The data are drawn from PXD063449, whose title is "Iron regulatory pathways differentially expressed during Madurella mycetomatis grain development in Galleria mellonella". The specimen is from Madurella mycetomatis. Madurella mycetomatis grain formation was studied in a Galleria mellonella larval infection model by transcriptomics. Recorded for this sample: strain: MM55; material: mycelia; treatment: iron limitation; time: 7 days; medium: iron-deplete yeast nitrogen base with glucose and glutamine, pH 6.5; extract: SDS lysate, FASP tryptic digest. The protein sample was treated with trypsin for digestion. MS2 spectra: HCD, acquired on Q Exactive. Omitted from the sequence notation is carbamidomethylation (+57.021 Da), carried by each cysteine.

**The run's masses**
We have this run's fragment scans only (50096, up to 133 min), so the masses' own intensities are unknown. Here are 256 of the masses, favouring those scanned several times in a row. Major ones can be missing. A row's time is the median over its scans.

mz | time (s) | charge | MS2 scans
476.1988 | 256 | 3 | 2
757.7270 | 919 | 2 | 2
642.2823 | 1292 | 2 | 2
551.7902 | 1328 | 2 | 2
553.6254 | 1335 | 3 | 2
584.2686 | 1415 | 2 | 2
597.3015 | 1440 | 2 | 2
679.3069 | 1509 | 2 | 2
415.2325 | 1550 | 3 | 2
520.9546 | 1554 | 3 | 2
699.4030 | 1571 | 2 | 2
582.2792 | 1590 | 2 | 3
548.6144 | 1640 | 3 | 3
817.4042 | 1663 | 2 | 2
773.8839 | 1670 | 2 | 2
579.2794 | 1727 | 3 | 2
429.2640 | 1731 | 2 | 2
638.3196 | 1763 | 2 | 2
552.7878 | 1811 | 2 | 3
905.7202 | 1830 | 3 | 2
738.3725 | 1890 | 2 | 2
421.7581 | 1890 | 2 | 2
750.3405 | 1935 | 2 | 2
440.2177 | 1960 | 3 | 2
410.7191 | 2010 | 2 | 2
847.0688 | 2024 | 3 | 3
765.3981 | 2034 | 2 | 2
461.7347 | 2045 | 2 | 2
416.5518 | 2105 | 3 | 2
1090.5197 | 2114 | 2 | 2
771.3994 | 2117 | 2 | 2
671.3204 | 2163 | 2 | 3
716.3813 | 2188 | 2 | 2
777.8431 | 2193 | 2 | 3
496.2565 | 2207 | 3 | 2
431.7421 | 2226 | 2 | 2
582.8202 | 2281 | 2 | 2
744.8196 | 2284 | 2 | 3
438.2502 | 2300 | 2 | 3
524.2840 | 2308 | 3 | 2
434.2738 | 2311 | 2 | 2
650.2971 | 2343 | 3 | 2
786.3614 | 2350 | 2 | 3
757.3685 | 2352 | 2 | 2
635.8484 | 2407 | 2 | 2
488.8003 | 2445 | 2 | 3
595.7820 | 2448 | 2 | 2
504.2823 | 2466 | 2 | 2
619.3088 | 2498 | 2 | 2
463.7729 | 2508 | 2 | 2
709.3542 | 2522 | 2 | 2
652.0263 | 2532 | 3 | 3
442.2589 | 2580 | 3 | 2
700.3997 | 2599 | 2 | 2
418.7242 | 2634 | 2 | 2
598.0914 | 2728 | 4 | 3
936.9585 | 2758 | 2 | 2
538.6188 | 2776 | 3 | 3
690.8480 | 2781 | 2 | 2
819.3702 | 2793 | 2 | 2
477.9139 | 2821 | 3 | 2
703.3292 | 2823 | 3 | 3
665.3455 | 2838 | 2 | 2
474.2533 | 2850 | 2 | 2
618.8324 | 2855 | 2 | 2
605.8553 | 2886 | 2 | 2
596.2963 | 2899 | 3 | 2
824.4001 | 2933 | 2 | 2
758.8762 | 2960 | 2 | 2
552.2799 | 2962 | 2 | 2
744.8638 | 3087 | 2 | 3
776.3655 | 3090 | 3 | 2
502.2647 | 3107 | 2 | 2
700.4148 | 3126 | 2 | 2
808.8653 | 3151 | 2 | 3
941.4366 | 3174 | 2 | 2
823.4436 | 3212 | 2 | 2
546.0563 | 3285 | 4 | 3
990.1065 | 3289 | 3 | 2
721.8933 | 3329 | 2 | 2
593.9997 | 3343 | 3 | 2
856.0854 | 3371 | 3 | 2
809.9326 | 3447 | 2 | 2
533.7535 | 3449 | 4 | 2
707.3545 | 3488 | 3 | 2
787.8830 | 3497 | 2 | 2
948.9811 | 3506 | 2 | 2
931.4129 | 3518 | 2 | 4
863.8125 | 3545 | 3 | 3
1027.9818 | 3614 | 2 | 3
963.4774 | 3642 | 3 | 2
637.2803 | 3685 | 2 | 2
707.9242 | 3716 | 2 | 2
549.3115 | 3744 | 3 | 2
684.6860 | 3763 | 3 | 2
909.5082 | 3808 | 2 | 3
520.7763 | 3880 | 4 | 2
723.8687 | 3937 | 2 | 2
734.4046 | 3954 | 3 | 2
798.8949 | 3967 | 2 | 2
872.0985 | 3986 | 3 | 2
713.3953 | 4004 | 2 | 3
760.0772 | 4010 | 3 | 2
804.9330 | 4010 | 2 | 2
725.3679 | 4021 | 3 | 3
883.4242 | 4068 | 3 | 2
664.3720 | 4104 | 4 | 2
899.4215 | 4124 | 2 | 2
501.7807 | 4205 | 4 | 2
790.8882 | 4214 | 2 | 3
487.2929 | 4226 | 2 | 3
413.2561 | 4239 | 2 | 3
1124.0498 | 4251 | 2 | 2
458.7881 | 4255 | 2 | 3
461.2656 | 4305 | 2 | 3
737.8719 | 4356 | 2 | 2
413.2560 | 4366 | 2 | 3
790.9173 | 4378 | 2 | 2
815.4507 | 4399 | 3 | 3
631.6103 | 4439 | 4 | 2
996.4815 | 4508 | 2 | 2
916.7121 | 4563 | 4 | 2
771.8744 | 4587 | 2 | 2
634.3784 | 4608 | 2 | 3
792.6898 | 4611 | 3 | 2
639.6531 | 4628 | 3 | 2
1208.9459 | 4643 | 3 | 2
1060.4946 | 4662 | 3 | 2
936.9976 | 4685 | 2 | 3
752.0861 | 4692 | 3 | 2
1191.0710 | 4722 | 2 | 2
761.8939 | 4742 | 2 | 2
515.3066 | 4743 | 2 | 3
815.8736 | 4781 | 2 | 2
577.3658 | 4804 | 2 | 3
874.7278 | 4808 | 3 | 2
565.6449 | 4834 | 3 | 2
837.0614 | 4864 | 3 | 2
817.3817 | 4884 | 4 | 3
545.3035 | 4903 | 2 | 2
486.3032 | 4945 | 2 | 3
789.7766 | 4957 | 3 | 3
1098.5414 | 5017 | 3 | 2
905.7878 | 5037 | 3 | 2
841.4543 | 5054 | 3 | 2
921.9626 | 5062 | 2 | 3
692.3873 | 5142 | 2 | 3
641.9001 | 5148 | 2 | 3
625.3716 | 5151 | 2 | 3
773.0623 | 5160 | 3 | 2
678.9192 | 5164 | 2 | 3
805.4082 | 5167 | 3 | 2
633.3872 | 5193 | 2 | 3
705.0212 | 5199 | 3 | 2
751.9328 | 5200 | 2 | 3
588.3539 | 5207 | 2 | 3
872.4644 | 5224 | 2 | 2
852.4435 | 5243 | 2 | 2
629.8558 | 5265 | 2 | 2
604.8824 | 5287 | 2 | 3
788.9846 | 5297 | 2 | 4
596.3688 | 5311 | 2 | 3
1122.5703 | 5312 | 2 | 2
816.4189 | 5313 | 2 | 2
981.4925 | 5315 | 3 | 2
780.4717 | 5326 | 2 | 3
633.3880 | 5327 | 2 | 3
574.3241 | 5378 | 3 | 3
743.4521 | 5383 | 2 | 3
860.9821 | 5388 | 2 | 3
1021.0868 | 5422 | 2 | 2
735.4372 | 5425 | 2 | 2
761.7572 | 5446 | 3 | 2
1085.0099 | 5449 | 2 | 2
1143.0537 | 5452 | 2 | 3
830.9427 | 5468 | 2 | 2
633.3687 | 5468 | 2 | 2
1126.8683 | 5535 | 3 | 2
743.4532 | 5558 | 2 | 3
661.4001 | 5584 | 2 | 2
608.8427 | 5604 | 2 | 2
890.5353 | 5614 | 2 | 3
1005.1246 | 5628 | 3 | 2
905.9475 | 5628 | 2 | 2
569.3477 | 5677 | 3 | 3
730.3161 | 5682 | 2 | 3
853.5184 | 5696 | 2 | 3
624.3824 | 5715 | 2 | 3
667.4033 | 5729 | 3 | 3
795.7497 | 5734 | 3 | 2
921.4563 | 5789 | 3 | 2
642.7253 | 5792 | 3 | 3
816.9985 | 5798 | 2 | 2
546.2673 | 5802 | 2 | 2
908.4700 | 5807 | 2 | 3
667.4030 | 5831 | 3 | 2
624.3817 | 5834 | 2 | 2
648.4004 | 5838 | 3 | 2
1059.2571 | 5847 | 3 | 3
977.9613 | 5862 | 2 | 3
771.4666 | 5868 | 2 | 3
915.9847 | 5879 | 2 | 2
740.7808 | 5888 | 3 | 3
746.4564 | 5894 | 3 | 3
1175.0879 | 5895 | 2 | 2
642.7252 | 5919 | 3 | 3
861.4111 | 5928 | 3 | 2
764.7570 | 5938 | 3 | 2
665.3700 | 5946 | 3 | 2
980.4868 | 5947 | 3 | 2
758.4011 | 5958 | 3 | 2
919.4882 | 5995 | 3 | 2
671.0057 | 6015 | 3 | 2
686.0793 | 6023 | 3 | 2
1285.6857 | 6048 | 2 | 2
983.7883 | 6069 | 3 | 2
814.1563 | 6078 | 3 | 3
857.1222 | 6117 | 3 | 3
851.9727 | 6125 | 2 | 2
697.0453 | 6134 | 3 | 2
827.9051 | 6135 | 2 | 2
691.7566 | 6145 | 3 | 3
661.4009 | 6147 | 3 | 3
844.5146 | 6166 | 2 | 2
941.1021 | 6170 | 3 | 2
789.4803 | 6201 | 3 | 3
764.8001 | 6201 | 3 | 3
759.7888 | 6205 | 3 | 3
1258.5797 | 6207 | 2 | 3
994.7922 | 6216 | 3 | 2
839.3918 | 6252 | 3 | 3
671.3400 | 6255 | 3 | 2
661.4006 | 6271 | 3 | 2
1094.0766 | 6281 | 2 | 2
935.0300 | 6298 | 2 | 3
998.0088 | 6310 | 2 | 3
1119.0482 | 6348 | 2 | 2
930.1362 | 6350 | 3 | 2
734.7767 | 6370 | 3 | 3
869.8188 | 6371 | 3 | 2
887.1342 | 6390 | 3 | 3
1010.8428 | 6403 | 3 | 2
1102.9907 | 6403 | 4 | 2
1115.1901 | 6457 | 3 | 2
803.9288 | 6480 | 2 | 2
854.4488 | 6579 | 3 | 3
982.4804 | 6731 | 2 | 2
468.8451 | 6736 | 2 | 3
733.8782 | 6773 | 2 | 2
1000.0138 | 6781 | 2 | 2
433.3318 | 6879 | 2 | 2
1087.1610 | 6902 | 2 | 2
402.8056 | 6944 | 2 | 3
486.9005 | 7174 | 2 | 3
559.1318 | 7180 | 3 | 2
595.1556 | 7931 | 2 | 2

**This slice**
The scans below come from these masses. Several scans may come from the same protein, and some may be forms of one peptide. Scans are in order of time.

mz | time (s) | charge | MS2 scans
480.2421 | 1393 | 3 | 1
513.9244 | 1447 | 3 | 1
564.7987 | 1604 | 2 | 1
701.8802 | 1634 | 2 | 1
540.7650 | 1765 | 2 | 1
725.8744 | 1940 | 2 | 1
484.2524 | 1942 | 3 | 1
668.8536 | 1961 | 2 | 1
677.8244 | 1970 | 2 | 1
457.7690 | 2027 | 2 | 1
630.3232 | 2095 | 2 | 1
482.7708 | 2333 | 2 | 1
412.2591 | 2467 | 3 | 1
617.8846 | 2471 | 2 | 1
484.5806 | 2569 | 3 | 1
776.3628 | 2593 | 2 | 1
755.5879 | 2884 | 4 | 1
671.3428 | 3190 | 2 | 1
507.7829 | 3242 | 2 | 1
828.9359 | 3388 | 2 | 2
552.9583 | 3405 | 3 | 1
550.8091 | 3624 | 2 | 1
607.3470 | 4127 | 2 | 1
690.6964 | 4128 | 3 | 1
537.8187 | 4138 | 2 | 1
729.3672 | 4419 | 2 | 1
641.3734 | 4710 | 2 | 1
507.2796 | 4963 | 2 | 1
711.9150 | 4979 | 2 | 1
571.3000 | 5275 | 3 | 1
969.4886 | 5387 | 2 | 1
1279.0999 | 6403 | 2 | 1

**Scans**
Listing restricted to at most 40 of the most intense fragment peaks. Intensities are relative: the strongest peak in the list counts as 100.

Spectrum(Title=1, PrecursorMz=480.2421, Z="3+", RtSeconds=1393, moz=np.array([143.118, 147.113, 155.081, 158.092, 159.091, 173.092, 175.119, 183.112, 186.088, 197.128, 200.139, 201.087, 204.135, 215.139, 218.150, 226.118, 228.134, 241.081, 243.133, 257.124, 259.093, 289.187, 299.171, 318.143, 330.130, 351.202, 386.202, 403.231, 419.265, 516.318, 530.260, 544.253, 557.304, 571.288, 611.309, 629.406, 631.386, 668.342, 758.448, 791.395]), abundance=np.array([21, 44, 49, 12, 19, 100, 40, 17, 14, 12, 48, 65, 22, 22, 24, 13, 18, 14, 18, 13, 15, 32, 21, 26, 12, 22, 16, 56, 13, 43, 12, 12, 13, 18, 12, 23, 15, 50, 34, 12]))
Peak identities: 147.113 y1 | 204.135 y2 | 351.202 y3 | 571.288 y5 | 668.342 y6 | 228.134 b2 | 200.139 a2 | 318.143 int. PGY | 544.253 int. DKYH
Proposed peptide: NLDKYHPGYFGK
Estimated confidence: 99%
Alternatives: -
Protein: Large ribosomal subunit protein uL15 (MMYC01_209141, A0A175VR53)

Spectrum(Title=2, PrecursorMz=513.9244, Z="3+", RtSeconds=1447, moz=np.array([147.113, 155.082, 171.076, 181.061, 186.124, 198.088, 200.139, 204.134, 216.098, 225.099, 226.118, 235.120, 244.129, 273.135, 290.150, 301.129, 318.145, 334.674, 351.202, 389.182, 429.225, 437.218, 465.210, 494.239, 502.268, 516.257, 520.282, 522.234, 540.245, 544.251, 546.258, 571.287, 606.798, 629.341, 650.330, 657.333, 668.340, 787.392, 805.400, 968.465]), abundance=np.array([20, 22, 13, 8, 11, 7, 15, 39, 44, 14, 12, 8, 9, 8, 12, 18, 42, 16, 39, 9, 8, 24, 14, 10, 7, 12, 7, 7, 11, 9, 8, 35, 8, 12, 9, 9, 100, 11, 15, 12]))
Compared with scan 1, this peptide measures about 101.05 Da heavier. Shared peaks include that scan's y1, y2, y3, y5 and y6.
Peak identities: 147.113 y1 | 204.134 y2 | 351.202 y3 | 571.287 y5 | 668.340 y6 | 334.674 y6++ | 805.400 y7 | 968.465 y8 | 216.098 b2 | 186.124 y2-H2O | 198.088 b2-H2O | 155.082 int. PG | 235.120 int. HP | 244.129 int. DK | 273.135 int. YH-CO | 301.129 int. YH | 318.145 int. PGY | 429.225 int. KYH | 465.210 int. PGYF | 522.234 int. PGYFG | 544.251 int. DKYH
Proposed peptide: TNLDKYHPGYFGK
Estimated confidence: 99%
Alternatives: -
Protein: Large ribosomal subunit protein uL15 (MMYC01_209141, A0A175VR53)

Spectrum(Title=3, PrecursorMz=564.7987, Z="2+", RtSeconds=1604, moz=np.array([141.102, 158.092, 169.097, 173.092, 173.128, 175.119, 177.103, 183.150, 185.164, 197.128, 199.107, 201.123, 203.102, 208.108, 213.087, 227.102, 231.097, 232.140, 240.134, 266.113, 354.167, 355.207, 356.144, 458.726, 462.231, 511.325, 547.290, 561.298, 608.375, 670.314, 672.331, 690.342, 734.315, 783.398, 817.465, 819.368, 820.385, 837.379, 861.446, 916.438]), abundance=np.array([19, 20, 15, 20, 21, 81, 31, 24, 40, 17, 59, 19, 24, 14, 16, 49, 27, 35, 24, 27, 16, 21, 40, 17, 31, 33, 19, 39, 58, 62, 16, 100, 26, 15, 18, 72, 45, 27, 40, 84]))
Peak identities: 175.119 y1 | 232.140 y2 | 462.231 y4 | 561.298 y5 | 690.342 y6 | 916.438 y8 | 458.726 y8++ | 158.092 y1-NH3 | 672.331 y6-H2O | 185.164 a2 | 356.144 int. PEE
Proposed peptide: VLPEEVTEGR
Estimated confidence: 99%
Alternatives: -
Protein: mRNA transport regulator MTR10 (MMYC01_201537, A0A175WEN9)

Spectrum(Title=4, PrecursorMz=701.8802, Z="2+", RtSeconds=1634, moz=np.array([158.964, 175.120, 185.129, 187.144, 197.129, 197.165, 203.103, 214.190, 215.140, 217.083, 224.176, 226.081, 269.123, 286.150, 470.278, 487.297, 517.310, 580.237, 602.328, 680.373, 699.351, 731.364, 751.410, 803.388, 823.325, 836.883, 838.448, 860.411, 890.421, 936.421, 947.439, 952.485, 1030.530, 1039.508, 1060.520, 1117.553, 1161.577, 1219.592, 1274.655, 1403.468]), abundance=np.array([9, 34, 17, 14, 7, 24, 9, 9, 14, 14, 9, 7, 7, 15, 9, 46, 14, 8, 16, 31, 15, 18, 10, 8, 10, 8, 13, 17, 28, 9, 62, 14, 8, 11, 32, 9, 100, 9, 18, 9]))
Peak identities: 175.120 y1 | 487.297 y4 | 602.328 y5 | 731.364 y6 | 860.411 y7 | 947.439 y8 | 1060.520 y9 | 1161.577 y10 | 1274.655 y11 | 286.150 y2-NH3 | 470.278 y4-NH3 | 224.176 b2-H2O | 214.190 a2 | 185.129 int. LA | 187.144 int. IT-CO | 197.129 int. IT-H2O | 215.140 int. IT | 217.083 int. SE
Proposed peptide: KITLSEEDLAQR
Estimated confidence: 99%
Alternatives: -
Protein: mRNA transport regulator MTR10 (MMYC01_201537, A0A175WEN9)

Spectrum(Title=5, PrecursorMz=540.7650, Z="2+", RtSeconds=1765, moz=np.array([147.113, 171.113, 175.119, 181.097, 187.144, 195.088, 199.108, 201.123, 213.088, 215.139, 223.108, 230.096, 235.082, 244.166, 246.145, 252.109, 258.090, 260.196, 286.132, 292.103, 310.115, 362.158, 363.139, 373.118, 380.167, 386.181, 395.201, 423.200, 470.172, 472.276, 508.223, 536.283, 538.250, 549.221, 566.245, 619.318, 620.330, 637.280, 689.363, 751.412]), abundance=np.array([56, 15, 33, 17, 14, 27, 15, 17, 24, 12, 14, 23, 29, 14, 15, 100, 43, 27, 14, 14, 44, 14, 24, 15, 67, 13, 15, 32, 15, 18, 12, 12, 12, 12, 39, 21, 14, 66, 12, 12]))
Peak identities: 246.145 y2 | 252.109 b2 | 380.167 b3 | 566.245 b4 | 637.280 b5 | 235.082 b2-NH3 | 362.158 b3-H2O | 363.139 b3-NH3 | 549.221 b4-NH3 | 538.250 a4 | 386.181 int. QWA
Proposed peptide: NHQWAPTIN
Estimated confidence: 98%
Alternatives: -
Protein: Large ribosomal subunit protein uL15 (MMYC01_209141, A0A175VR53)

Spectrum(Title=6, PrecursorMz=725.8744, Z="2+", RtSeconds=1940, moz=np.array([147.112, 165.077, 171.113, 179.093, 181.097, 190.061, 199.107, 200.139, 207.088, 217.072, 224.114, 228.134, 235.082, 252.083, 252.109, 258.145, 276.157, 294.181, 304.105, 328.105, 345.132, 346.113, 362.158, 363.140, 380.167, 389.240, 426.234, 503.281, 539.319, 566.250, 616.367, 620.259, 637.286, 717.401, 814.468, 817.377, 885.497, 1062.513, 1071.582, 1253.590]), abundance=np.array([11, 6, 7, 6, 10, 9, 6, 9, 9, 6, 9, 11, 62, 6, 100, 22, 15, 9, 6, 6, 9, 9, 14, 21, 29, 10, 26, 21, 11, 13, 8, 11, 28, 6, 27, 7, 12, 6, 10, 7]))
Against scan 5, the neutral mass is about 370.22 Da heavier. Shared peaks include that scan's b2, b3, b4 and b5. Moved by the same mass: scan 5's y2 to 616.367 (y5 here).
Peak identities: 147.112 y1 | 276.157 y2 | 389.240 y3 | 503.281 y4 | 616.367 y5 | 814.468 y7 | 885.497 y8 | 1071.582 y9 | 252.109 b2 | 380.167 b3 | 566.250 b4 | 637.286 b5 | 1062.513 b9 | 258.145 y2-H2O | 235.082 b2-NH3 | 362.158 b3-H2O | 363.140 b3-NH3 | 620.259 b5-NH3 | 817.377 b7-H2O | 224.114 a2 | 171.113 int. PT-CO | 181.097 int. PT-H2O | 199.107 int. PT | 200.139 int. IN-CO | 228.134 int. IN | 426.234 int. PTIN | 539.319 int. PTINI
Proposed peptide: NHQWAPTINIEK
Estimated confidence: 99%
Alternatives: -
Protein: Large ribosomal subunit protein uL15 (MMYC01_209141, A0A175VR53)

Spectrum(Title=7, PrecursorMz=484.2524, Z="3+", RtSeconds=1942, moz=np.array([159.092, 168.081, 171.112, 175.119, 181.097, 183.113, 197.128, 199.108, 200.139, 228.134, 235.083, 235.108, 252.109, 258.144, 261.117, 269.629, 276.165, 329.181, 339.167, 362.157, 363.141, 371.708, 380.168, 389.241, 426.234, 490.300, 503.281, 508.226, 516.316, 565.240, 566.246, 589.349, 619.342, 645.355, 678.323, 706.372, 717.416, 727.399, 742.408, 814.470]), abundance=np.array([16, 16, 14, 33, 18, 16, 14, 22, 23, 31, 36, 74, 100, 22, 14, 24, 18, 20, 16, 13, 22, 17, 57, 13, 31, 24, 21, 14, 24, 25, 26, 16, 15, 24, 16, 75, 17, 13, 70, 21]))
Same neutral mass as scan 6, at another charge and at about the same time. Shared peaks include that scan's b2, b3, b4, y3, y4 and y7.
Peak identities: 389.241 y3 | 503.281 y4 | 717.416 y6 | 814.470 y7 | 252.109 b2 | 380.168 b3 | 566.246 b4 | 258.144 y2-H2O | 235.083 b2-NH3 | 362.157 b3-H2O | 363.141 b3-NH3 | 329.181 int. TIN | 426.234 int. PTIN | 159.092 imm(W)
Proposed peptide: NHQWAPTINIEK
Estimated confidence: 99%
Alternatives: -
Protein: Large ribosomal subunit protein uL15 (MMYC01_209141, A0A175VR53)

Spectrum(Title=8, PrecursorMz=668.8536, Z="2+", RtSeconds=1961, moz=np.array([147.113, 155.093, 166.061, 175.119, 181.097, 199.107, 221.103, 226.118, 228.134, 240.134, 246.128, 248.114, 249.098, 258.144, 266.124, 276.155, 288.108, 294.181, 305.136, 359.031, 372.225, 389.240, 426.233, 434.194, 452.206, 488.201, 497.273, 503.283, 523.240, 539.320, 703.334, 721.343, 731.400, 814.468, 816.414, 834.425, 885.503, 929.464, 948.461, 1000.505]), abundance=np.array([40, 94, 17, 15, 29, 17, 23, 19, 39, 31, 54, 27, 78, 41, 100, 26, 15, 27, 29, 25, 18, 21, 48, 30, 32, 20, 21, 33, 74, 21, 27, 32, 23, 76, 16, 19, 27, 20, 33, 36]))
Against scan 6, the neutral mass is about 114.04 Da lighter. The peaks in common include that scan's y1, y2, y3, y4, y7 and y8. Shifted by that mass: scan 6's b3 to 266.124 (b2 here), b4 to 452.206 (b3 here), b5 to 523.240 (b4 here), b9 to 948.461 (b8 here).
Peak identities: 147.113 y1 | 276.155 y2 | 389.240 y3 | 503.283 y4 | 814.468 y7 | 885.503 y8 | 266.124 b2 | 452.206 b3 | 523.240 b4 | 721.343 b6 | 834.425 b7 | 948.461 b8 | 258.144 y2-H2O | 248.114 b2-H2O | 249.098 b2-NH3 | 434.194 b3-H2O | 703.334 b6-H2O | 816.414 b7-H2O | 181.097 int. PT-H2O | 199.107 int. PT | 228.134 int. IN | 426.233 int. PTIN | 539.320 int. PTINI
Proposed peptide: HQWAPTINIEK
Estimated confidence: 99%
Alternatives: -
Protein: Large ribosomal subunit protein uL15 (MMYC01_209141, A0A175VR53)

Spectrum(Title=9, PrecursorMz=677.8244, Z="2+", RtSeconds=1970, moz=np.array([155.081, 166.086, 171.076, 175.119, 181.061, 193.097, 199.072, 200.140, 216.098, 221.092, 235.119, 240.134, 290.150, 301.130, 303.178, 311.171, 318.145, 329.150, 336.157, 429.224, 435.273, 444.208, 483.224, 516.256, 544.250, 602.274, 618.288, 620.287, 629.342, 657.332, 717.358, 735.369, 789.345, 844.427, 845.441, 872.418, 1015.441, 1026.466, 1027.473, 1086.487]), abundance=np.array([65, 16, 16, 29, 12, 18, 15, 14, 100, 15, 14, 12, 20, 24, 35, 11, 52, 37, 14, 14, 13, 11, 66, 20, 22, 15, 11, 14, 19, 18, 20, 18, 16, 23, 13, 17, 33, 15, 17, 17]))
Against scan 2, the neutral mass is about 185.12 Da lighter. Shared peaks include that scan's b2. Shifted by that mass: that scan's y3 to 166.086 (y1 here), y6 to 483.224 (y4 here), y7 to 620.287 (y5 here).
Peak identities: 166.086 y1 | 329.150 y2 | 483.224 y4 | 620.287 y5 | 1026.466 y8 | 216.098 b2 | 444.208 b4 | 735.369 b6 | 872.418 b7 | 199.072 b2-NH3 | 311.171 b3-H2O | 717.358 b6-H2O | 844.427 a7 | 318.145 int. PGY | 429.224 int. KYH | 544.250 int. DKYH | 1027.473 y8 M+1
Proposed peptide: TNLDKYHPGYF
Estimated confidence: 99%
Alternatives: -
Protein: Large ribosomal subunit protein uL15 (MMYC01_209141, A0A175VR53)

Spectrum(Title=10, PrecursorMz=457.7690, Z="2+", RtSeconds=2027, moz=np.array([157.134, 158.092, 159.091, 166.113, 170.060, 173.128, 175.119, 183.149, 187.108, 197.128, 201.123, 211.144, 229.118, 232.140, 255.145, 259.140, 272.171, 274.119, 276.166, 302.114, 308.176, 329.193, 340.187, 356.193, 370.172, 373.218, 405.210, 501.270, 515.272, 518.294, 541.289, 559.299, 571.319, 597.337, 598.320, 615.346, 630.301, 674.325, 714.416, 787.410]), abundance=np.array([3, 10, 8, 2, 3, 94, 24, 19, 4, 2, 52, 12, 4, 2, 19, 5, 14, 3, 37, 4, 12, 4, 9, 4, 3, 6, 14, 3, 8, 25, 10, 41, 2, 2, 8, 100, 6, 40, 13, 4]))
Peak identities: 175.119 y1 | 276.166 y2 | 405.210 y3 | 518.294 y4 | 615.346 y5 | 308.176 y5++ | 714.416 y6 | 201.123 b2 | 158.092 y1-NH3 | 259.140 y2-NH3 | 501.270 y4-NH3 | 597.337 y5-H2O | 598.320 y5-NH3 | 173.128 a2 | 183.149 int. PL-CO | 197.128 int. VP | 211.144 int. PL | 340.187 int. PLE
Proposed peptide: SLVPLETR
Estimated confidence: 99%
Alternatives: -
Protein: Large ribosomal subunit protein uL15 (MMYC01_209141, A0A175VR53)

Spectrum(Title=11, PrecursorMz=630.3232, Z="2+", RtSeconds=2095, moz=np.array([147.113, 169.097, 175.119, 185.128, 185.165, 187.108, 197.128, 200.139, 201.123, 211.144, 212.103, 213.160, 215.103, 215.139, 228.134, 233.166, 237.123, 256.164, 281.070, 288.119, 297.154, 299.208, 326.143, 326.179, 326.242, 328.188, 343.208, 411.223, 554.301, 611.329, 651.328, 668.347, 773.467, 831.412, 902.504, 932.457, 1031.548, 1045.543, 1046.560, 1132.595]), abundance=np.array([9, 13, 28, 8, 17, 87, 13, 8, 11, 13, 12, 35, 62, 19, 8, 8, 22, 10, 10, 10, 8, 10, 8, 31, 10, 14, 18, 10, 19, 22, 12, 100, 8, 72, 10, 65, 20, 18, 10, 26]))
Peak identities: 175.119 y1 | 343.208 y3 | 554.301 y5 | 611.329 y6 | 668.347 y7 | 831.412 y8 | 932.457 y9 | 1045.543 y10 | 215.103 b2 | 328.188 b3 | 326.179 y3-NH3 | 651.328 y7-NH3 | 411.223 b4-H2O | 187.108 a2 | 169.097 int. PA | 185.165 int. VL-CO | 197.128 int. LT-H2O | 212.103 int. PN | 213.160 int. VL | 215.139 int. LT | 326.143 int. GGPN
Proposed peptide: DVLTYGGPNPAR
Estimated confidence: 99%
Alternatives: -
Protein: mRNA transport regulator MTR10 (MMYC01_201537, A0A175WEN9)

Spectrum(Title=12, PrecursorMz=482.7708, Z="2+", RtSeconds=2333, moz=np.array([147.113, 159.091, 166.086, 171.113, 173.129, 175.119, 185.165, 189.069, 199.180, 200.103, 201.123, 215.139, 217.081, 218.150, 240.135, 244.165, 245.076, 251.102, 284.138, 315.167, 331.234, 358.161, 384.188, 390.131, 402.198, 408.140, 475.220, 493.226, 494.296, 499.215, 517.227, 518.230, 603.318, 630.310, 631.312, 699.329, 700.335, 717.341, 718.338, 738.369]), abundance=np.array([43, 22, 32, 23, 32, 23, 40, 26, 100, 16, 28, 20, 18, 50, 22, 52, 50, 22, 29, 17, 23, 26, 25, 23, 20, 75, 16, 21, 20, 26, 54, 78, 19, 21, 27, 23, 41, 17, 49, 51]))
Peak identities: 147.113 y1 | 218.150 y2 | 331.234 y3 | 494.296 y4 | 738.369 y6 | 201.123 y2-NH3 | 199.180 a2 | 358.161 int. IED | 390.131 int. EDY-H2O | 408.140 int. EDY
Proposed peptide: LIEDYLAK
Estimated confidence: 99%
Alternatives: -
Protein: Trafficking protein particle complex subunit BET3 (MMYC01_202642, A0A175WE78)

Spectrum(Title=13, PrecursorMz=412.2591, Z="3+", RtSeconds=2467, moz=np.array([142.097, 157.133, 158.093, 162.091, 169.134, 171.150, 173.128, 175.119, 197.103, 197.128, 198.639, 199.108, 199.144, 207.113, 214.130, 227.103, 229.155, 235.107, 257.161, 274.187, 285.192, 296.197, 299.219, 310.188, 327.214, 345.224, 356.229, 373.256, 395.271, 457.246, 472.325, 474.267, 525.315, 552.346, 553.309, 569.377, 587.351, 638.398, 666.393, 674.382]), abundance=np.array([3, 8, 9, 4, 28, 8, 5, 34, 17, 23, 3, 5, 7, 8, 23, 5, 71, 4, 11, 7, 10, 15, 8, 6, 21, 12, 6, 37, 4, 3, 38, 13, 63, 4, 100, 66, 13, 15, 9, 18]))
Peak identities: 175.119 y1 | 274.187 y2 | 373.256 y3 | 472.325 y4 | 569.377 y5 | 285.192 y5++ | 214.130 b2 | 327.214 b3 | 553.309 b5 | 666.393 b6 | 158.093 y1-NH3 | 257.161 y2-NH3 | 356.229 y3-NH3 | 552.346 y5-NH3 | 197.103 b2-NH3 | 310.188 b3-NH3 | 299.219 a3 | 525.315 a5 | 638.398 a6 | 169.134 int. PV-CO | 171.150 int. VV-CO | 197.128 int. PV | 199.108 int. PE-CO | 199.144 int. VV | 227.103 int. PE | 296.197 int. PVV
Proposed peptide: GRLPEIPVVVR
Estimated confidence: 99%
Alternatives: -
Protein: Large ribosomal subunit protein uL15 (MMYC01_209141, A0A175VR53)

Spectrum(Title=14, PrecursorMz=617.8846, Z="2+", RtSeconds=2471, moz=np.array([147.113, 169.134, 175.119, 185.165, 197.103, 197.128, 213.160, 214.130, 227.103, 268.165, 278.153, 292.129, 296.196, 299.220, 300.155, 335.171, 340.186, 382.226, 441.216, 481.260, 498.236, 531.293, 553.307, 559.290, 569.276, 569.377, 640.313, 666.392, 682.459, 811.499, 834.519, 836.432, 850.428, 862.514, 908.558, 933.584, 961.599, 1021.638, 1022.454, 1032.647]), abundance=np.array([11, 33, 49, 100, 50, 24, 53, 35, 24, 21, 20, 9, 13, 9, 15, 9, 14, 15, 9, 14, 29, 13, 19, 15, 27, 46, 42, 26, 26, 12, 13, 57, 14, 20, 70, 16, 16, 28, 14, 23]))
The same neutral mass as scan 13, in a different charge state and at about the same time. Shared peaks include that scan's b2, b5, b6, y1 and y5.
Peak identities: 175.119 y1 | 569.377 y5 | 682.459 y6 | 811.499 y7 | 908.558 y8 | 1021.638 y9 | 214.130 b2 | 553.307 b5 | 666.392 b6 | 382.226 b7++ | 862.514 b8 | 197.103 b2-NH3 | 299.220 a3 | 834.519 a8 | 296.196 int. PVV | 340.186 int. LPE
Proposed peptide: GRLPEIPVVVR
Estimated confidence: 99%
Alternatives: -
Protein: Large ribosomal subunit protein uL15 (MMYC01_209141, A0A175VR53)

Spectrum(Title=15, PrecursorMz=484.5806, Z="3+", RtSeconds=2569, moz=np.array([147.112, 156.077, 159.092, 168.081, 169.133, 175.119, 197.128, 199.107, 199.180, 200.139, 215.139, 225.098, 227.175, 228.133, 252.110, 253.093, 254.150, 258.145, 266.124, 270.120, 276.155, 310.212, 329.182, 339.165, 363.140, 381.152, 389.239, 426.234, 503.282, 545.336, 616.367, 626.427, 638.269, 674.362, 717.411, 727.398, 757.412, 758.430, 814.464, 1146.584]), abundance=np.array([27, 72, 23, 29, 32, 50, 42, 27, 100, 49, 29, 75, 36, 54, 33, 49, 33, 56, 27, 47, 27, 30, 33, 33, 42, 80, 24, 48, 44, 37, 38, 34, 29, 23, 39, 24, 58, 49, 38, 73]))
Compared with scan 7, this peptide measures about 0.98 Da heavier. Shared peaks include scan 7's y3, y4, y6 and y7. Shifted by that mass: that scan's b2 to 253.093, b3 to 381.152.
Peak identities: 147.112 y1 | 276.155 y2 | 389.239 y3 | 503.282 y4 | 616.367 y5 | 717.411 y6 | 814.464 y7 | 253.093 b2 | 381.152 b3 | 638.269 b5 | 258.145 y2-H2O | 363.140 b3-H2O | 225.098 a2 | 329.182 int. TIN | 426.234 int. PTIN | 159.092 imm(W)
Proposed peptide: N(deam)HQWAPTINIEK
Estimated confidence: 95%
Alternatives: -
Protein: Large ribosomal subunit protein uL15 (MMYC01_209141, A0A175VR53)

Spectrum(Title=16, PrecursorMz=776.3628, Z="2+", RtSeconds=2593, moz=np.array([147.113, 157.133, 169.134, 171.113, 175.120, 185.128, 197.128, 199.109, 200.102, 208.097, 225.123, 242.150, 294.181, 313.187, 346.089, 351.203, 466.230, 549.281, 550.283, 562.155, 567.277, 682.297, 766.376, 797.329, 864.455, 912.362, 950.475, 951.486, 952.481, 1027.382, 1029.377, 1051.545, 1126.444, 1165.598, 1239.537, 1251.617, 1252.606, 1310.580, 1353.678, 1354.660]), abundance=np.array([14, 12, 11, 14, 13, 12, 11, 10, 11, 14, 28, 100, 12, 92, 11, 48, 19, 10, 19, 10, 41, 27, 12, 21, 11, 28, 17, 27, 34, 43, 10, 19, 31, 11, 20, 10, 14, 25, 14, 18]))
Peak identities: 147.113 y1 | 294.181 y2 | 351.203 y3 | 466.230 y4 | 567.277 y5 | 797.329 y7 | 912.362 y8 | 1027.382 y9 | 1126.444 y10 | 1239.537 y11 | 1310.580 y12 | 242.150 b2 | 313.187 b3 | 225.123 b2-NH3 | 157.133 int. AL-CO | 185.128 int. AL | 200.102 int. QA | 346.089 int. DDD
Proposed peptide: IQALVDDDDTDGFK
Estimated confidence: 99%
Alternatives: -
Protein: mRNA transport regulator MTR10 (MMYC01_201537, A0A175WEN9)

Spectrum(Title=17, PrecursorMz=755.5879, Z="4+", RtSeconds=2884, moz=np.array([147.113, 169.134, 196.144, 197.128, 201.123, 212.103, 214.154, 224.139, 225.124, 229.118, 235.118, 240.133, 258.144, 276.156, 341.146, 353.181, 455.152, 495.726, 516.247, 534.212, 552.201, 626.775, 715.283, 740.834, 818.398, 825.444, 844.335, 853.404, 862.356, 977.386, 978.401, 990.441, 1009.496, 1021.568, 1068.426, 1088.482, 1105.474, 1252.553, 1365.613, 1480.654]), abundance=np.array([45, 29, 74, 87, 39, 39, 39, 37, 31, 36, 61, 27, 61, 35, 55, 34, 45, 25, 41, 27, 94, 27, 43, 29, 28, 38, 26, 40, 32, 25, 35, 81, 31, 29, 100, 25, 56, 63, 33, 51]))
Peak identities: 147.113 y1 | 276.156 y2 | 818.398 y6 | 990.441 y8 | 495.726 y8++ | 1105.474 y9 | 1252.553 y10 | 626.775 y10++ | 1365.613 y11 | 1480.654 y12 | 740.834 y12++ | 258.144 y2-H2O | 224.139 b2-H2O | 225.124 b2-NH3 | 353.181 b3-H2O | 516.247 b4-H2O | 1068.426 b9-NH3 | 214.154 a2 | 201.123 int. ID-CO | 212.103 int. PN | 229.118 int. ID | 235.118 int. PH | 341.146 int. PNE | 455.152 int. HSDD | 552.201 int. PHSDD
Proposed peptide: QLEYPHSDDPNEIDLFDGDREQEEK isolated at M+1
Estimated confidence: 90%
Alternatives: -
Protein: mRNA transport regulator MTR10 (MMYC01_201537, A0A175WEN9)

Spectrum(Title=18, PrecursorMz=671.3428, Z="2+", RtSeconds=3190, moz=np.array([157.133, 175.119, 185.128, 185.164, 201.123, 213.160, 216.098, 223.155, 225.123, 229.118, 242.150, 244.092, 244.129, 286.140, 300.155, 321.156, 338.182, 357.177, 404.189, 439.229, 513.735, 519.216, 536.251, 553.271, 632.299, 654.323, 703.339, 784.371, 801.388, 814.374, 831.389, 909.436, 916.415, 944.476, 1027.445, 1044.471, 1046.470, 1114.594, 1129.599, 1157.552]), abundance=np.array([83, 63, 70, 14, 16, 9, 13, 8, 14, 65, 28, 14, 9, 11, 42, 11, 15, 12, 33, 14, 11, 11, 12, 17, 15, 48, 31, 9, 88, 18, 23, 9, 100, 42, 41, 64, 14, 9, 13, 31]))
Peak identities: 175.119 y1 | 338.182 y2 | 439.229 y3 | 553.271 y4 | 654.323 y5 | 801.388 y6 | 916.415 y7 | 1044.471 y8 | 1157.552 y9 | 185.128 b2 | 321.156 y2-NH3 | 536.251 y4-NH3 | 1027.445 y8-NH3 | 513.735 y8-H2O++ | 157.133 a2 | 216.098 int. TN | 242.150 int. LQ | 244.092 int. QD | 357.177 int. LQD
Proposed peptide: ALLQDFTNTYR
Estimated confidence: 99%
Alternatives: -
Protein: mRNA transport regulator MTR10 (MMYC01_201537, A0A175WEN9)

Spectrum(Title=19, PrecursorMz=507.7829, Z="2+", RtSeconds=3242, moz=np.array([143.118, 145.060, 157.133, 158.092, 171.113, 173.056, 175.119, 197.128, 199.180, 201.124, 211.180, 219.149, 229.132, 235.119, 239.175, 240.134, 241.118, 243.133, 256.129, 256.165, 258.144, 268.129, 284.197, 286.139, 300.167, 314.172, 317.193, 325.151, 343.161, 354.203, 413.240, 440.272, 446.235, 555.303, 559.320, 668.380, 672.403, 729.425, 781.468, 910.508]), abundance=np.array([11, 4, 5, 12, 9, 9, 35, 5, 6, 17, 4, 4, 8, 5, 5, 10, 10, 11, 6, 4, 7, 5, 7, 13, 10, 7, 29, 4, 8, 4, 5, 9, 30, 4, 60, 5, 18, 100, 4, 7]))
Peak identities: 175.119 y1 | 317.193 y3 | 446.235 y4 | 559.320 y5 | 672.403 y6 | 729.425 y7 | 173.056 b2 | 286.139 b3 | 343.161 b4 | 158.092 y1-NH3 | 229.132 y2-NH3 | 300.167 y3-NH3 | 413.240 y8-NH3++ | 268.129 b3-H2O | 325.151 b4-H2O | 145.060 a2 | 258.144 a3 | 143.118 int. GL-CO | 171.113 int. GL | 243.133 int. LE | 284.197 int. LGL | 314.172 int. LEA
Proposed peptide: DGLGLLEAAR
Estimated confidence: 99%
Alternatives: -
Protein: mRNA transport regulator MTR10 (MMYC01_201537, A0A175WEN9)

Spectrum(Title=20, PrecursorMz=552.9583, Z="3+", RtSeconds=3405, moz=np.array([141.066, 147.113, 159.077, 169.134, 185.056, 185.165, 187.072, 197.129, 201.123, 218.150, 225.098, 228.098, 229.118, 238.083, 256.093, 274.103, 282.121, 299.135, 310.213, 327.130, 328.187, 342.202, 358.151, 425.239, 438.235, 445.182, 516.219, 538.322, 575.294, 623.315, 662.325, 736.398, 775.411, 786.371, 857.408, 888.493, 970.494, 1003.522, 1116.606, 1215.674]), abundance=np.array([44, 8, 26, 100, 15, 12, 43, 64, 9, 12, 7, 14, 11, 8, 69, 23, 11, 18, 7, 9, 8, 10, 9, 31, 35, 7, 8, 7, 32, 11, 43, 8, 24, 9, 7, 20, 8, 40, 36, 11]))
Peak identities: 147.113 y1 | 218.150 y2 | 438.235 y4 | 575.294 y5 | 662.325 y6 | 775.411 y7 | 888.493 y8 | 1003.522 y9 | 1116.606 y10 | 1215.674 y11 | 187.072 b2 | 274.103 b3 | 201.123 y2-NH3 | 256.093 b3-H2O | 327.130 b4-H2O | 159.077 a2 | 169.134 int. PV-CO | 197.129 int. PV | 225.098 int. SH | 229.118 int. ID | 282.121 int. SHG | 310.213 int. PVI | 328.187 int. VID | 342.202 int. IDL | 358.151 int. HGY | 425.239 int. PVID | 445.182 int. SHGY | 538.322 int. PVIDL
Proposed peptide: ADSAPVIDLLSHGYAK
Estimated confidence: 99%
Alternatives: -
Protein: Large ribosomal subunit protein uL15 (MMYC01_209141, A0A175VR53)

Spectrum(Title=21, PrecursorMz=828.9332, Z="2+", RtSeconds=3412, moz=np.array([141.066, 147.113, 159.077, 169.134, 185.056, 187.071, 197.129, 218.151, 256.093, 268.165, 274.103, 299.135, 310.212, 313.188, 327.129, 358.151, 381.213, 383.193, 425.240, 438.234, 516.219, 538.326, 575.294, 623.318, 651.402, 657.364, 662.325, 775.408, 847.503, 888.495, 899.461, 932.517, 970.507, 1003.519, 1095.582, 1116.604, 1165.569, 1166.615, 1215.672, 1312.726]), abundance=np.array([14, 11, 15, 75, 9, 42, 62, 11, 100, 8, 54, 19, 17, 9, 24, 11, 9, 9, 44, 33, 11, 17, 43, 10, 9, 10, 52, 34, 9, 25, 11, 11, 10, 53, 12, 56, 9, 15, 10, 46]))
The same neutral mass as scan 20, at another charge and at about the same time. Recurring here: that scan's y4, y5, y6, y7, y8, y9, y10 and y11.
Peak identities: 147.113 y1 | 218.151 y2 | 381.213 y3 | 438.234 y4 | 575.294 y5 | 662.325 y6 | 775.408 y7 | 888.495 y8 | 1003.519 y9 | 1116.604 y10 | 1215.672 y11 | 1312.726 y12 | 187.071 b2 | 274.103 b3 | 256.093 b3-H2O | 327.129 b4-H2O | 159.077 a2 | 169.134 int. PV-CO | 197.129 int. PV | 268.165 int. APV | 310.212 int. PVI | 358.151 int. HGY | 425.240 int. PVID | 538.326 int. PVIDL
Proposed peptide: ADSAPVIDLLSHGYAK
Estimated confidence: 99%
Alternatives: -
Protein: Large ribosomal subunit protein uL15 (MMYC01_209141, A0A175VR53)

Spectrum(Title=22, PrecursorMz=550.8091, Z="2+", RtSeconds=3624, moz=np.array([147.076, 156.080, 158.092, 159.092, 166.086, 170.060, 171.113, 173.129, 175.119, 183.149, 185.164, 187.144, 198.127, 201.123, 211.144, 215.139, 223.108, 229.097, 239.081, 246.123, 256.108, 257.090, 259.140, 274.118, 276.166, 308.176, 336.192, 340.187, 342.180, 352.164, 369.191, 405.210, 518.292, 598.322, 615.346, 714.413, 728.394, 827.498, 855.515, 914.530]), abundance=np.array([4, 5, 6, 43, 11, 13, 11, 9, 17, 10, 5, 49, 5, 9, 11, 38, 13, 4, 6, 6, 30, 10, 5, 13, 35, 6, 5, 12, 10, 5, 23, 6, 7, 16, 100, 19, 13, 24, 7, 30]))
Relative to scan 10, the neutral mass is about 186.08 Da heavier. Recurring here: that scan's y1, y2, y3, y4, y5, y5++ and y6.
Peak identities: 175.119 y1 | 276.166 y2 | 405.210 y3 | 518.292 y4 | 615.346 y5 | 308.176 y5++ | 714.413 y6 | 827.498 y7 | 914.530 y8 | 274.118 b2 | 158.092 y1-NH3 | 259.140 y2-NH3 | 598.322 y5-NH3 | 256.108 b2-H2O | 369.191 b3-H2O | 246.123 a2 | 173.129 int. SL-CO | 183.149 int. PL-CO | 201.123 int. SL | 211.144 int. PL | 340.187 int. PLE | 159.092 imm(W)
Proposed peptide: WSLVPLETR
Estimated confidence: 99%
Alternatives: -
Protein: Large ribosomal subunit protein uL15 (MMYC01_209141, A0A175VR53)

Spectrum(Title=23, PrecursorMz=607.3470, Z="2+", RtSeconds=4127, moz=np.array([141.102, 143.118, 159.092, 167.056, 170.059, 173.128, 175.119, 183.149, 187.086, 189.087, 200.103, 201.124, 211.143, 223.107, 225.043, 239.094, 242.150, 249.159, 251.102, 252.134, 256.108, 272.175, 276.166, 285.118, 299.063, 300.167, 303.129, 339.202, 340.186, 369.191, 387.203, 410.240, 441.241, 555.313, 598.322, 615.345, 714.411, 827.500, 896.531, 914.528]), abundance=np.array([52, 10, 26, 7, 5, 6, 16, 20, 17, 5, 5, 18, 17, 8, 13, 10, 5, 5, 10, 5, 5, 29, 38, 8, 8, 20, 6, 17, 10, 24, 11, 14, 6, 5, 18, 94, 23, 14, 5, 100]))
Against scan 22, the neutral mass is about 113.08 Da heavier. The peaks in common include scan 22's y1, y2, y5, y6, y7 and y8. Moved by the same mass: scan 22's b2 to 387.203 (b3 here).
Peak identities: 175.119 y1 | 276.166 y2 | 615.345 y5 | 714.411 y6 | 827.500 y7 | 914.528 y8 | 300.167 b2 | 387.203 b3 | 598.322 y5-NH3 | 369.191 b3-H2O | 272.175 a2 | 173.128 int. SL-CO | 183.149 int. PL-CO | 201.124 int. SL | 211.143 int. PL | 340.186 int. PLE | 159.092 imm(W)
Proposed peptide: LWSLVPLETR
Estimated confidence: 90%
Alternatives: -
Protein: Large ribosomal subunit protein uL15 (MMYC01_209141, A0A175VR53)

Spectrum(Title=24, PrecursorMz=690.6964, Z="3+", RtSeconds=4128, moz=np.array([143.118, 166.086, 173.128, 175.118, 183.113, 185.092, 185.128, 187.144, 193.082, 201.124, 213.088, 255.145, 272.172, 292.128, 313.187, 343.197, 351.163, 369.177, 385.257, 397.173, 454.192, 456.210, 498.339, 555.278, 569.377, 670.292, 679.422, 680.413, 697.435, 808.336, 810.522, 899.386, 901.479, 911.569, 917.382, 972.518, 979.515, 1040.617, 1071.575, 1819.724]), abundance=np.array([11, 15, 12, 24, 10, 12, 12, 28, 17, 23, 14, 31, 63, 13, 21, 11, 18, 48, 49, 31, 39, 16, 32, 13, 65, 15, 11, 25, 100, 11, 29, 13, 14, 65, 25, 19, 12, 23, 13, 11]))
Peak identities: 175.118 y1 | 272.172 y2 | 385.257 y3 | 498.339 y4 | 569.377 y5 | 697.435 y6 | 810.522 y7 | 911.569 y8 | 1040.617 y9 | 917.382 b8 | 255.145 y2-NH3 | 680.413 y6-NH3 | 213.088 b2-H2O | 456.210 b4-H2O | 555.278 b5-H2O | 899.386 b8-H2O | 185.128 int. AL | 313.187 int. IQA | 343.197 int. KDV
Proposed peptide: ETKDVDDNLETIQALLPR
Estimated confidence: 99%
Alternatives: -
Protein: mRNA transport regulator MTR10 (MMYC01_201537, A0A175WEN9)

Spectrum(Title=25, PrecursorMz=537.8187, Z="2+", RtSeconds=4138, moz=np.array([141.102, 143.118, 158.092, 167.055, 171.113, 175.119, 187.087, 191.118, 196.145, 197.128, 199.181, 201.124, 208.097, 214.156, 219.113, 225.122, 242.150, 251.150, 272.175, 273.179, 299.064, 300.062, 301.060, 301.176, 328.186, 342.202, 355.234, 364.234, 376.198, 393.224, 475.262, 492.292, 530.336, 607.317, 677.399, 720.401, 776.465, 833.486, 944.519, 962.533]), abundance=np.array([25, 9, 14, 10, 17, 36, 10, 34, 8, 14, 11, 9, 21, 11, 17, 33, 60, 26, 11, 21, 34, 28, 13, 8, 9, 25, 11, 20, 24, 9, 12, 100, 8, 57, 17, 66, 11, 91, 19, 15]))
Peak identities: 175.119 y1 | 393.224 y3 | 492.292 y4 | 607.317 y5 | 720.401 y6 | 833.486 y7 | 242.150 b2 | 355.234 b3 | 158.092 y1-NH3 | 376.198 y3-NH3 | 475.262 y4-NH3 | 944.519 y8-NH3 | 225.122 b2-NH3 | 214.156 a2 | 191.118 int. FA-CO | 219.113 int. FA | 328.186 int. IDV | 342.202 int. LID
Proposed peptide: LQLIDVFAR
Estimated confidence: 99%
Alternatives: -
Protein: mRNA transport regulator MTR10 (MMYC01_201537, A0A175WEN9)

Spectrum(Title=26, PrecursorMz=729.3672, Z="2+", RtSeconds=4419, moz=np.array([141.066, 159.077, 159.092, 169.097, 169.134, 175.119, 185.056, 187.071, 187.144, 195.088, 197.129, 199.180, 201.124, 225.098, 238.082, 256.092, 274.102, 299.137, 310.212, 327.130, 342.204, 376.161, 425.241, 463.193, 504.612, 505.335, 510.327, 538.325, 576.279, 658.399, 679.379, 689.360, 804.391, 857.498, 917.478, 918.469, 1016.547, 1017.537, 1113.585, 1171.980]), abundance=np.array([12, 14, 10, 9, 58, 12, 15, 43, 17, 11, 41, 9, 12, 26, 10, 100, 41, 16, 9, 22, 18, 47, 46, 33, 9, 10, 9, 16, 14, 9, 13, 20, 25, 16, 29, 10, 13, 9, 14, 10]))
Compared with scan 21, this peptide measures about 199.13 Da lighter. Shared peaks include scan 21's b2 and b3. Shifted by that mass: that scan's y5 to 376.161 (y3 here), y6 to 463.193 (y4 here), y7 to 576.279 (y5 here), y8 to 689.360 (y6 here), y9 to 804.391 (y7 here).
Peak identities: 376.161 y3 | 463.193 y4 | 576.279 y5 | 689.360 y6 | 804.391 y7 | 917.478 y8 | 1016.547 y9 | 1113.585 y10 | 187.071 b2 | 274.102 b3 | 256.092 b3-H2O | 327.130 b4-H2O | 159.077 a2 | 169.097 int. AP | 169.134 int. PV-CO | 195.088 int. HG | 197.129 int. PV | 201.124 int. LS | 225.098 int. SH | 310.212 int. PVI | 342.204 int. IDL | 425.241 int. PVID | 538.325 int. PVIDL
Proposed peptide: ADSAPVIDLLSHGY
Estimated confidence: 99%
Alternatives: -
Protein: Large ribosomal subunit protein uL15 (MMYC01_209141, A0A175VR53)

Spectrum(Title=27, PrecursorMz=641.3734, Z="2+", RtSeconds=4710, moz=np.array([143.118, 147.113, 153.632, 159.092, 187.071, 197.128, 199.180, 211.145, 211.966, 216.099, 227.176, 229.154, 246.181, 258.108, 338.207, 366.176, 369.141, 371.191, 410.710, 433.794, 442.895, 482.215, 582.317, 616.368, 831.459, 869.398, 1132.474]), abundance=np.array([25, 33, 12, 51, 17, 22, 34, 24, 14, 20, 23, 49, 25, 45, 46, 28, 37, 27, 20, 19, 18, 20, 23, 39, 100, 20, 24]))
Peak identities: 147.113 y1 | 246.181 y2 | 616.368 y6 | 831.459 y8 | 338.207 b3 | 229.154 y2-NH3 | 197.128 a2 | 258.108 int. GEA | 371.191 int. GEAL
Proposed peptide: (pyro)-QLLLSQGEALVK
Estimated confidence: 85%
Alternatives: another sequence or form (prob. 15%)
Protein: mRNA transport regulator MTR10 (MMYC01_201537, A0A175WEN9)

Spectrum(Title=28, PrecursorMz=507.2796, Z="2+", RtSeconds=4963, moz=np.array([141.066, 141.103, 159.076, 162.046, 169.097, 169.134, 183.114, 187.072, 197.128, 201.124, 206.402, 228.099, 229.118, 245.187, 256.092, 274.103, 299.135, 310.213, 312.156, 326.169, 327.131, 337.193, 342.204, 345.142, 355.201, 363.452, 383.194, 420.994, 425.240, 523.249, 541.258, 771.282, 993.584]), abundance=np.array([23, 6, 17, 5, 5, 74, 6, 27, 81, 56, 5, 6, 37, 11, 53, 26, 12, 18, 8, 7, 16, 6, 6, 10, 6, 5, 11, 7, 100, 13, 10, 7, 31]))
Against scan 26, the neutral mass is about 444.18 Da lighter. Shared peaks include scan 26's b2 and b3. Moved by the same mass: scan 26's y6 to 245.187 (y2 here).
Peak identities: 245.187 y2 | 187.072 b2 | 274.103 b3 | 345.142 b4 | 541.258 b6 | 342.204 y3-H2O | 256.092 b3-H2O | 327.131 b4-H2O | 523.249 b6-H2O | 159.076 a2 | 310.213 int. PVI | 355.201 int. SAPV | 425.240 int. PVID
Proposed peptide: ADSAPVIDLL
Estimated confidence: 99%
Alternatives: -
Protein: Large ribosomal subunit protein uL15 (MMYC01_209141, A0A175VR53)

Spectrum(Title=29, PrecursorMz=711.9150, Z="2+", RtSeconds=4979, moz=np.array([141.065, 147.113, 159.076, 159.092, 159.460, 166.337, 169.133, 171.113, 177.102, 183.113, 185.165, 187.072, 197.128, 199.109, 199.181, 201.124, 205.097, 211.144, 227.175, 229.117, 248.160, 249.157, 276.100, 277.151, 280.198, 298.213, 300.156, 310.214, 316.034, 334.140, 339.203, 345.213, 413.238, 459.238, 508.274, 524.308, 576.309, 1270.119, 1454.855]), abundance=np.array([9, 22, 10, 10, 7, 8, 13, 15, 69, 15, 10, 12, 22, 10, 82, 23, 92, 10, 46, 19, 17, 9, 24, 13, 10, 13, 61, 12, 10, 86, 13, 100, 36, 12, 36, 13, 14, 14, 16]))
Peak identities: 147.113 y1 | 248.160 y2 | 345.213 y3 | 508.274 y4 | 227.175 b2 | 199.181 a2 | 298.213 int. ALL | 300.156 int. IDA | 413.238 int. LIDA
Proposed peptide: LLIDALLYYPTK
Estimated confidence: 80%
Alternatives: another sequence or form (prob. 20%)
Protein: mRNA transport regulator MTR10 (MMYC01_201537, A0A175WEN9), if the peptide is right

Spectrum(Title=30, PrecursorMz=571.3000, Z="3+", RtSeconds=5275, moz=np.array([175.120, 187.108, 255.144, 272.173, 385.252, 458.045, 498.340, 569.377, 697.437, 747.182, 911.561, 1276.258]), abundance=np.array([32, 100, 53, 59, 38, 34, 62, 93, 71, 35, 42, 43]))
Relative to scan 24, the neutral mass is about 358.19 Da lighter. The peaks in common include that scan's y1, y2, y3, y4, y5, y6 and y8.
Peak identities: 175.120 y1 | 272.173 y2 | 385.252 y3 | 498.340 y4 | 569.377 y5 | 697.437 y6 | 911.561 y8 | 255.144 y2-NH3 | 187.108 a2
Proposed peptide: DVDDNLETIQALLPR
Estimated confidence: 99%
Alternatives: -
Protein: mRNA transport regulator MTR10 (MMYC01_201537, A0A175WEN9)

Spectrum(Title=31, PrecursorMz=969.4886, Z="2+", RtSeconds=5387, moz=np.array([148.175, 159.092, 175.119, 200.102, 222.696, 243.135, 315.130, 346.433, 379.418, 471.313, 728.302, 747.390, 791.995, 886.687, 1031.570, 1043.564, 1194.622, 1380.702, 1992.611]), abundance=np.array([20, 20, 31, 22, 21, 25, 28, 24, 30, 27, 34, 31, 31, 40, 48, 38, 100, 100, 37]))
Peak identities: 175.119 y1 | 1031.570 y9 | 1194.622 y10 | 1380.702 y11 | 747.390 y12++ | 200.102 b2 | 315.130 b3 | 243.135 int. EL | 159.092 imm(W)
Proposed peptide: AQDELWYSNILCGVLR isolated at M+1
Estimated confidence: 90%
Alternatives: -
Protein: Trafficking protein particle complex subunit BET3 (MMYC01_202642, A0A175WE78)

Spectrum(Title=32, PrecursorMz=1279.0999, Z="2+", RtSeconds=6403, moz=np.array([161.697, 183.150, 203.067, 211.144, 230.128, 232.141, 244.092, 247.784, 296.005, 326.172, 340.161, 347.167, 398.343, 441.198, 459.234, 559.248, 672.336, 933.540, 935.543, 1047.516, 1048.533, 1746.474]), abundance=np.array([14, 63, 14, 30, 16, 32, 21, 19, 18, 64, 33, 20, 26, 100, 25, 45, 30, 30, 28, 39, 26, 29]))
Peak identities: 232.141 y2 | 347.167 y3 | 559.248 y5 | 672.336 y6 | 1047.516 y9 | 326.172 int. LPD | 441.198 int. LPDD
Proposed peptide: QFSLVFDENPFADFVELPDDGR
Estimated confidence: 60%
Alternatives: another sequence or form (prob. 40%)
Protein: Trafficking protein particle complex subunit BET3 (MMYC01_202642, A0A175WE78), if the peptide is right

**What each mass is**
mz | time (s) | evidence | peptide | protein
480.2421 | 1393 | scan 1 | NLDKYHPGYFGK | Large ribosomal subunit protein uL15 (A0A175VR53)
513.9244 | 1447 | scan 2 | TNLDKYHPGYFGK | Large ribosomal subunit protein uL15 (A0A175VR53)
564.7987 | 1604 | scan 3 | VLPEEVTEGR | mRNA transport regulator MTR10 (A0A175WEN9)
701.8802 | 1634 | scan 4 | KITLSEEDLAQR | mRNA transport regulator MTR10 (A0A175WEN9)
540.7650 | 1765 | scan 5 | NHQWAPTIN | Large ribosomal subunit protein uL15 (A0A175VR53)
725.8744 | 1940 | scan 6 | NHQWAPTINIEK | Large ribosomal subunit protein uL15 (A0A175VR53)
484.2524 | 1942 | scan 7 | NHQWAPTINIEK | Large ribosomal subunit protein uL15 (A0A175VR53)
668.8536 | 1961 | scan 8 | HQWAPTINIEK | Large ribosomal subunit protein uL15 (A0A175VR53)
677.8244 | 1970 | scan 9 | TNLDKYHPGYF | Large ribosomal subunit protein uL15 (A0A175VR53)
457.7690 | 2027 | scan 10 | SLVPLETR | Large ribosomal subunit protein uL15 (A0A175VR53)
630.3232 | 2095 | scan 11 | DVLTYGGPNPAR | mRNA transport regulator MTR10 (A0A175WEN9)
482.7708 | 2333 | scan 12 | LIEDYLAK | Trafficking protein particle complex subunit BET3 (A0A175WE78)
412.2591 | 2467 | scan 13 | GRLPEIPVVVR | Large ribosomal subunit protein uL15 (A0A175VR53)
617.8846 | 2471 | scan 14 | GRLPEIPVVVR | Large ribosomal subunit protein uL15 (A0A175VR53)
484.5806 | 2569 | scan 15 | N(deam)HQWAPTINIEK | Large ribosomal subunit protein uL15 (A0A175VR53)
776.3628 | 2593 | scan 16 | IQALVDDDDTDGFK | mRNA transport regulator MTR10 (A0A175WEN9)
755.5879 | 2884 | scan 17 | QLEYPHSDDPNEIDLFDGDREQEEK isolated at M+1 | mRNA transport regulator MTR10 (A0A175WEN9)
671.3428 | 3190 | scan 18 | ALLQDFTNTYR | mRNA transport regulator MTR10 (A0A175WEN9)
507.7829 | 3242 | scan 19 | DGLGLLEAAR | mRNA transport regulator MTR10 (A0A175WEN9)
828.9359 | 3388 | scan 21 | ADSAPVIDLLSHGYAK | Large ribosomal subunit protein uL15 (A0A175VR53)
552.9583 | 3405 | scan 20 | ADSAPVIDLLSHGYAK | Large ribosomal subunit protein uL15 (A0A175VR53)
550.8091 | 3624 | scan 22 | WSLVPLETR | Large ribosomal subunit protein uL15 (A0A175VR53)
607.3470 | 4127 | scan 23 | LWSLVPLETR | Large ribosomal subunit protein uL15 (A0A175VR53)
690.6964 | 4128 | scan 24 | ETKDVDDNLETIQALLPR | mRNA transport regulator MTR10 (A0A175WEN9)
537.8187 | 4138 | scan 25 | LQLIDVFAR | mRNA transport regulator MTR10 (A0A175WEN9)
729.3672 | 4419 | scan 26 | ADSAPVIDLLSHGY | Large ribosomal subunit protein uL15 (A0A175VR53)
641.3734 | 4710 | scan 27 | (pyro)-QLLLSQGEALVK | mRNA transport regulator MTR10 (A0A175WEN9)
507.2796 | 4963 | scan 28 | ADSAPVIDLL | Large ribosomal subunit protein uL15 (A0A175VR53)
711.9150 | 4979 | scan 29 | LLIDALLYYPTK (uncertain) | mRNA transport regulator MTR10 (A0A175WEN9), if the peptide is right
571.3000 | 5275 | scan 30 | DVDDNLETIQALLPR | mRNA transport regulator MTR10 (A0A175WEN9)
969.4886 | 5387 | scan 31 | AQDELWYSNILCGVLR isolated at M+1 | Trafficking protein particle complex subunit BET3 (A0A175WE78)
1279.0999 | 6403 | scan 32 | QFSLVFDENPFADFVELPDDGR (uncertain) | Trafficking protein particle complex subunit BET3 (A0A175WE78), if the peptide is right

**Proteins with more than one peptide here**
- Scans 1, 2, 5, 6, 7, 8, 9, 10, 13, 14, 15, 20, 21, 22, 23, 26 and 28: 13 peptides of Large ribosomal subunit protein uL15 (MMYC01_209141, A0A175VR53). These scans cover residues 43-55, 66-87, 96-111 and 116-126 of its 149 residues.
- Scans 3, 4, 11, 16, 17, 18, 19, 24, 25, 27 and 30: 11 peptides of mRNA transport regulator MTR10 (MMYC01_201537, A0A175WEN9). These scans cover residues 246-267, 347-364, 372-385, 453-461, 469-493, 915-926, 944-955, 1033-1043 and 1051-1060 of its 1065 residues. Scan 29 may belong here too.
- Scans 12 and 31: 2 peptides of Trafficking protein particle complex subunit BET3 (MMYC01_202642, A0A175WE78). These scans cover residues 60-67 and 130-145 of its 189 residues. Scan 32 may belong here too.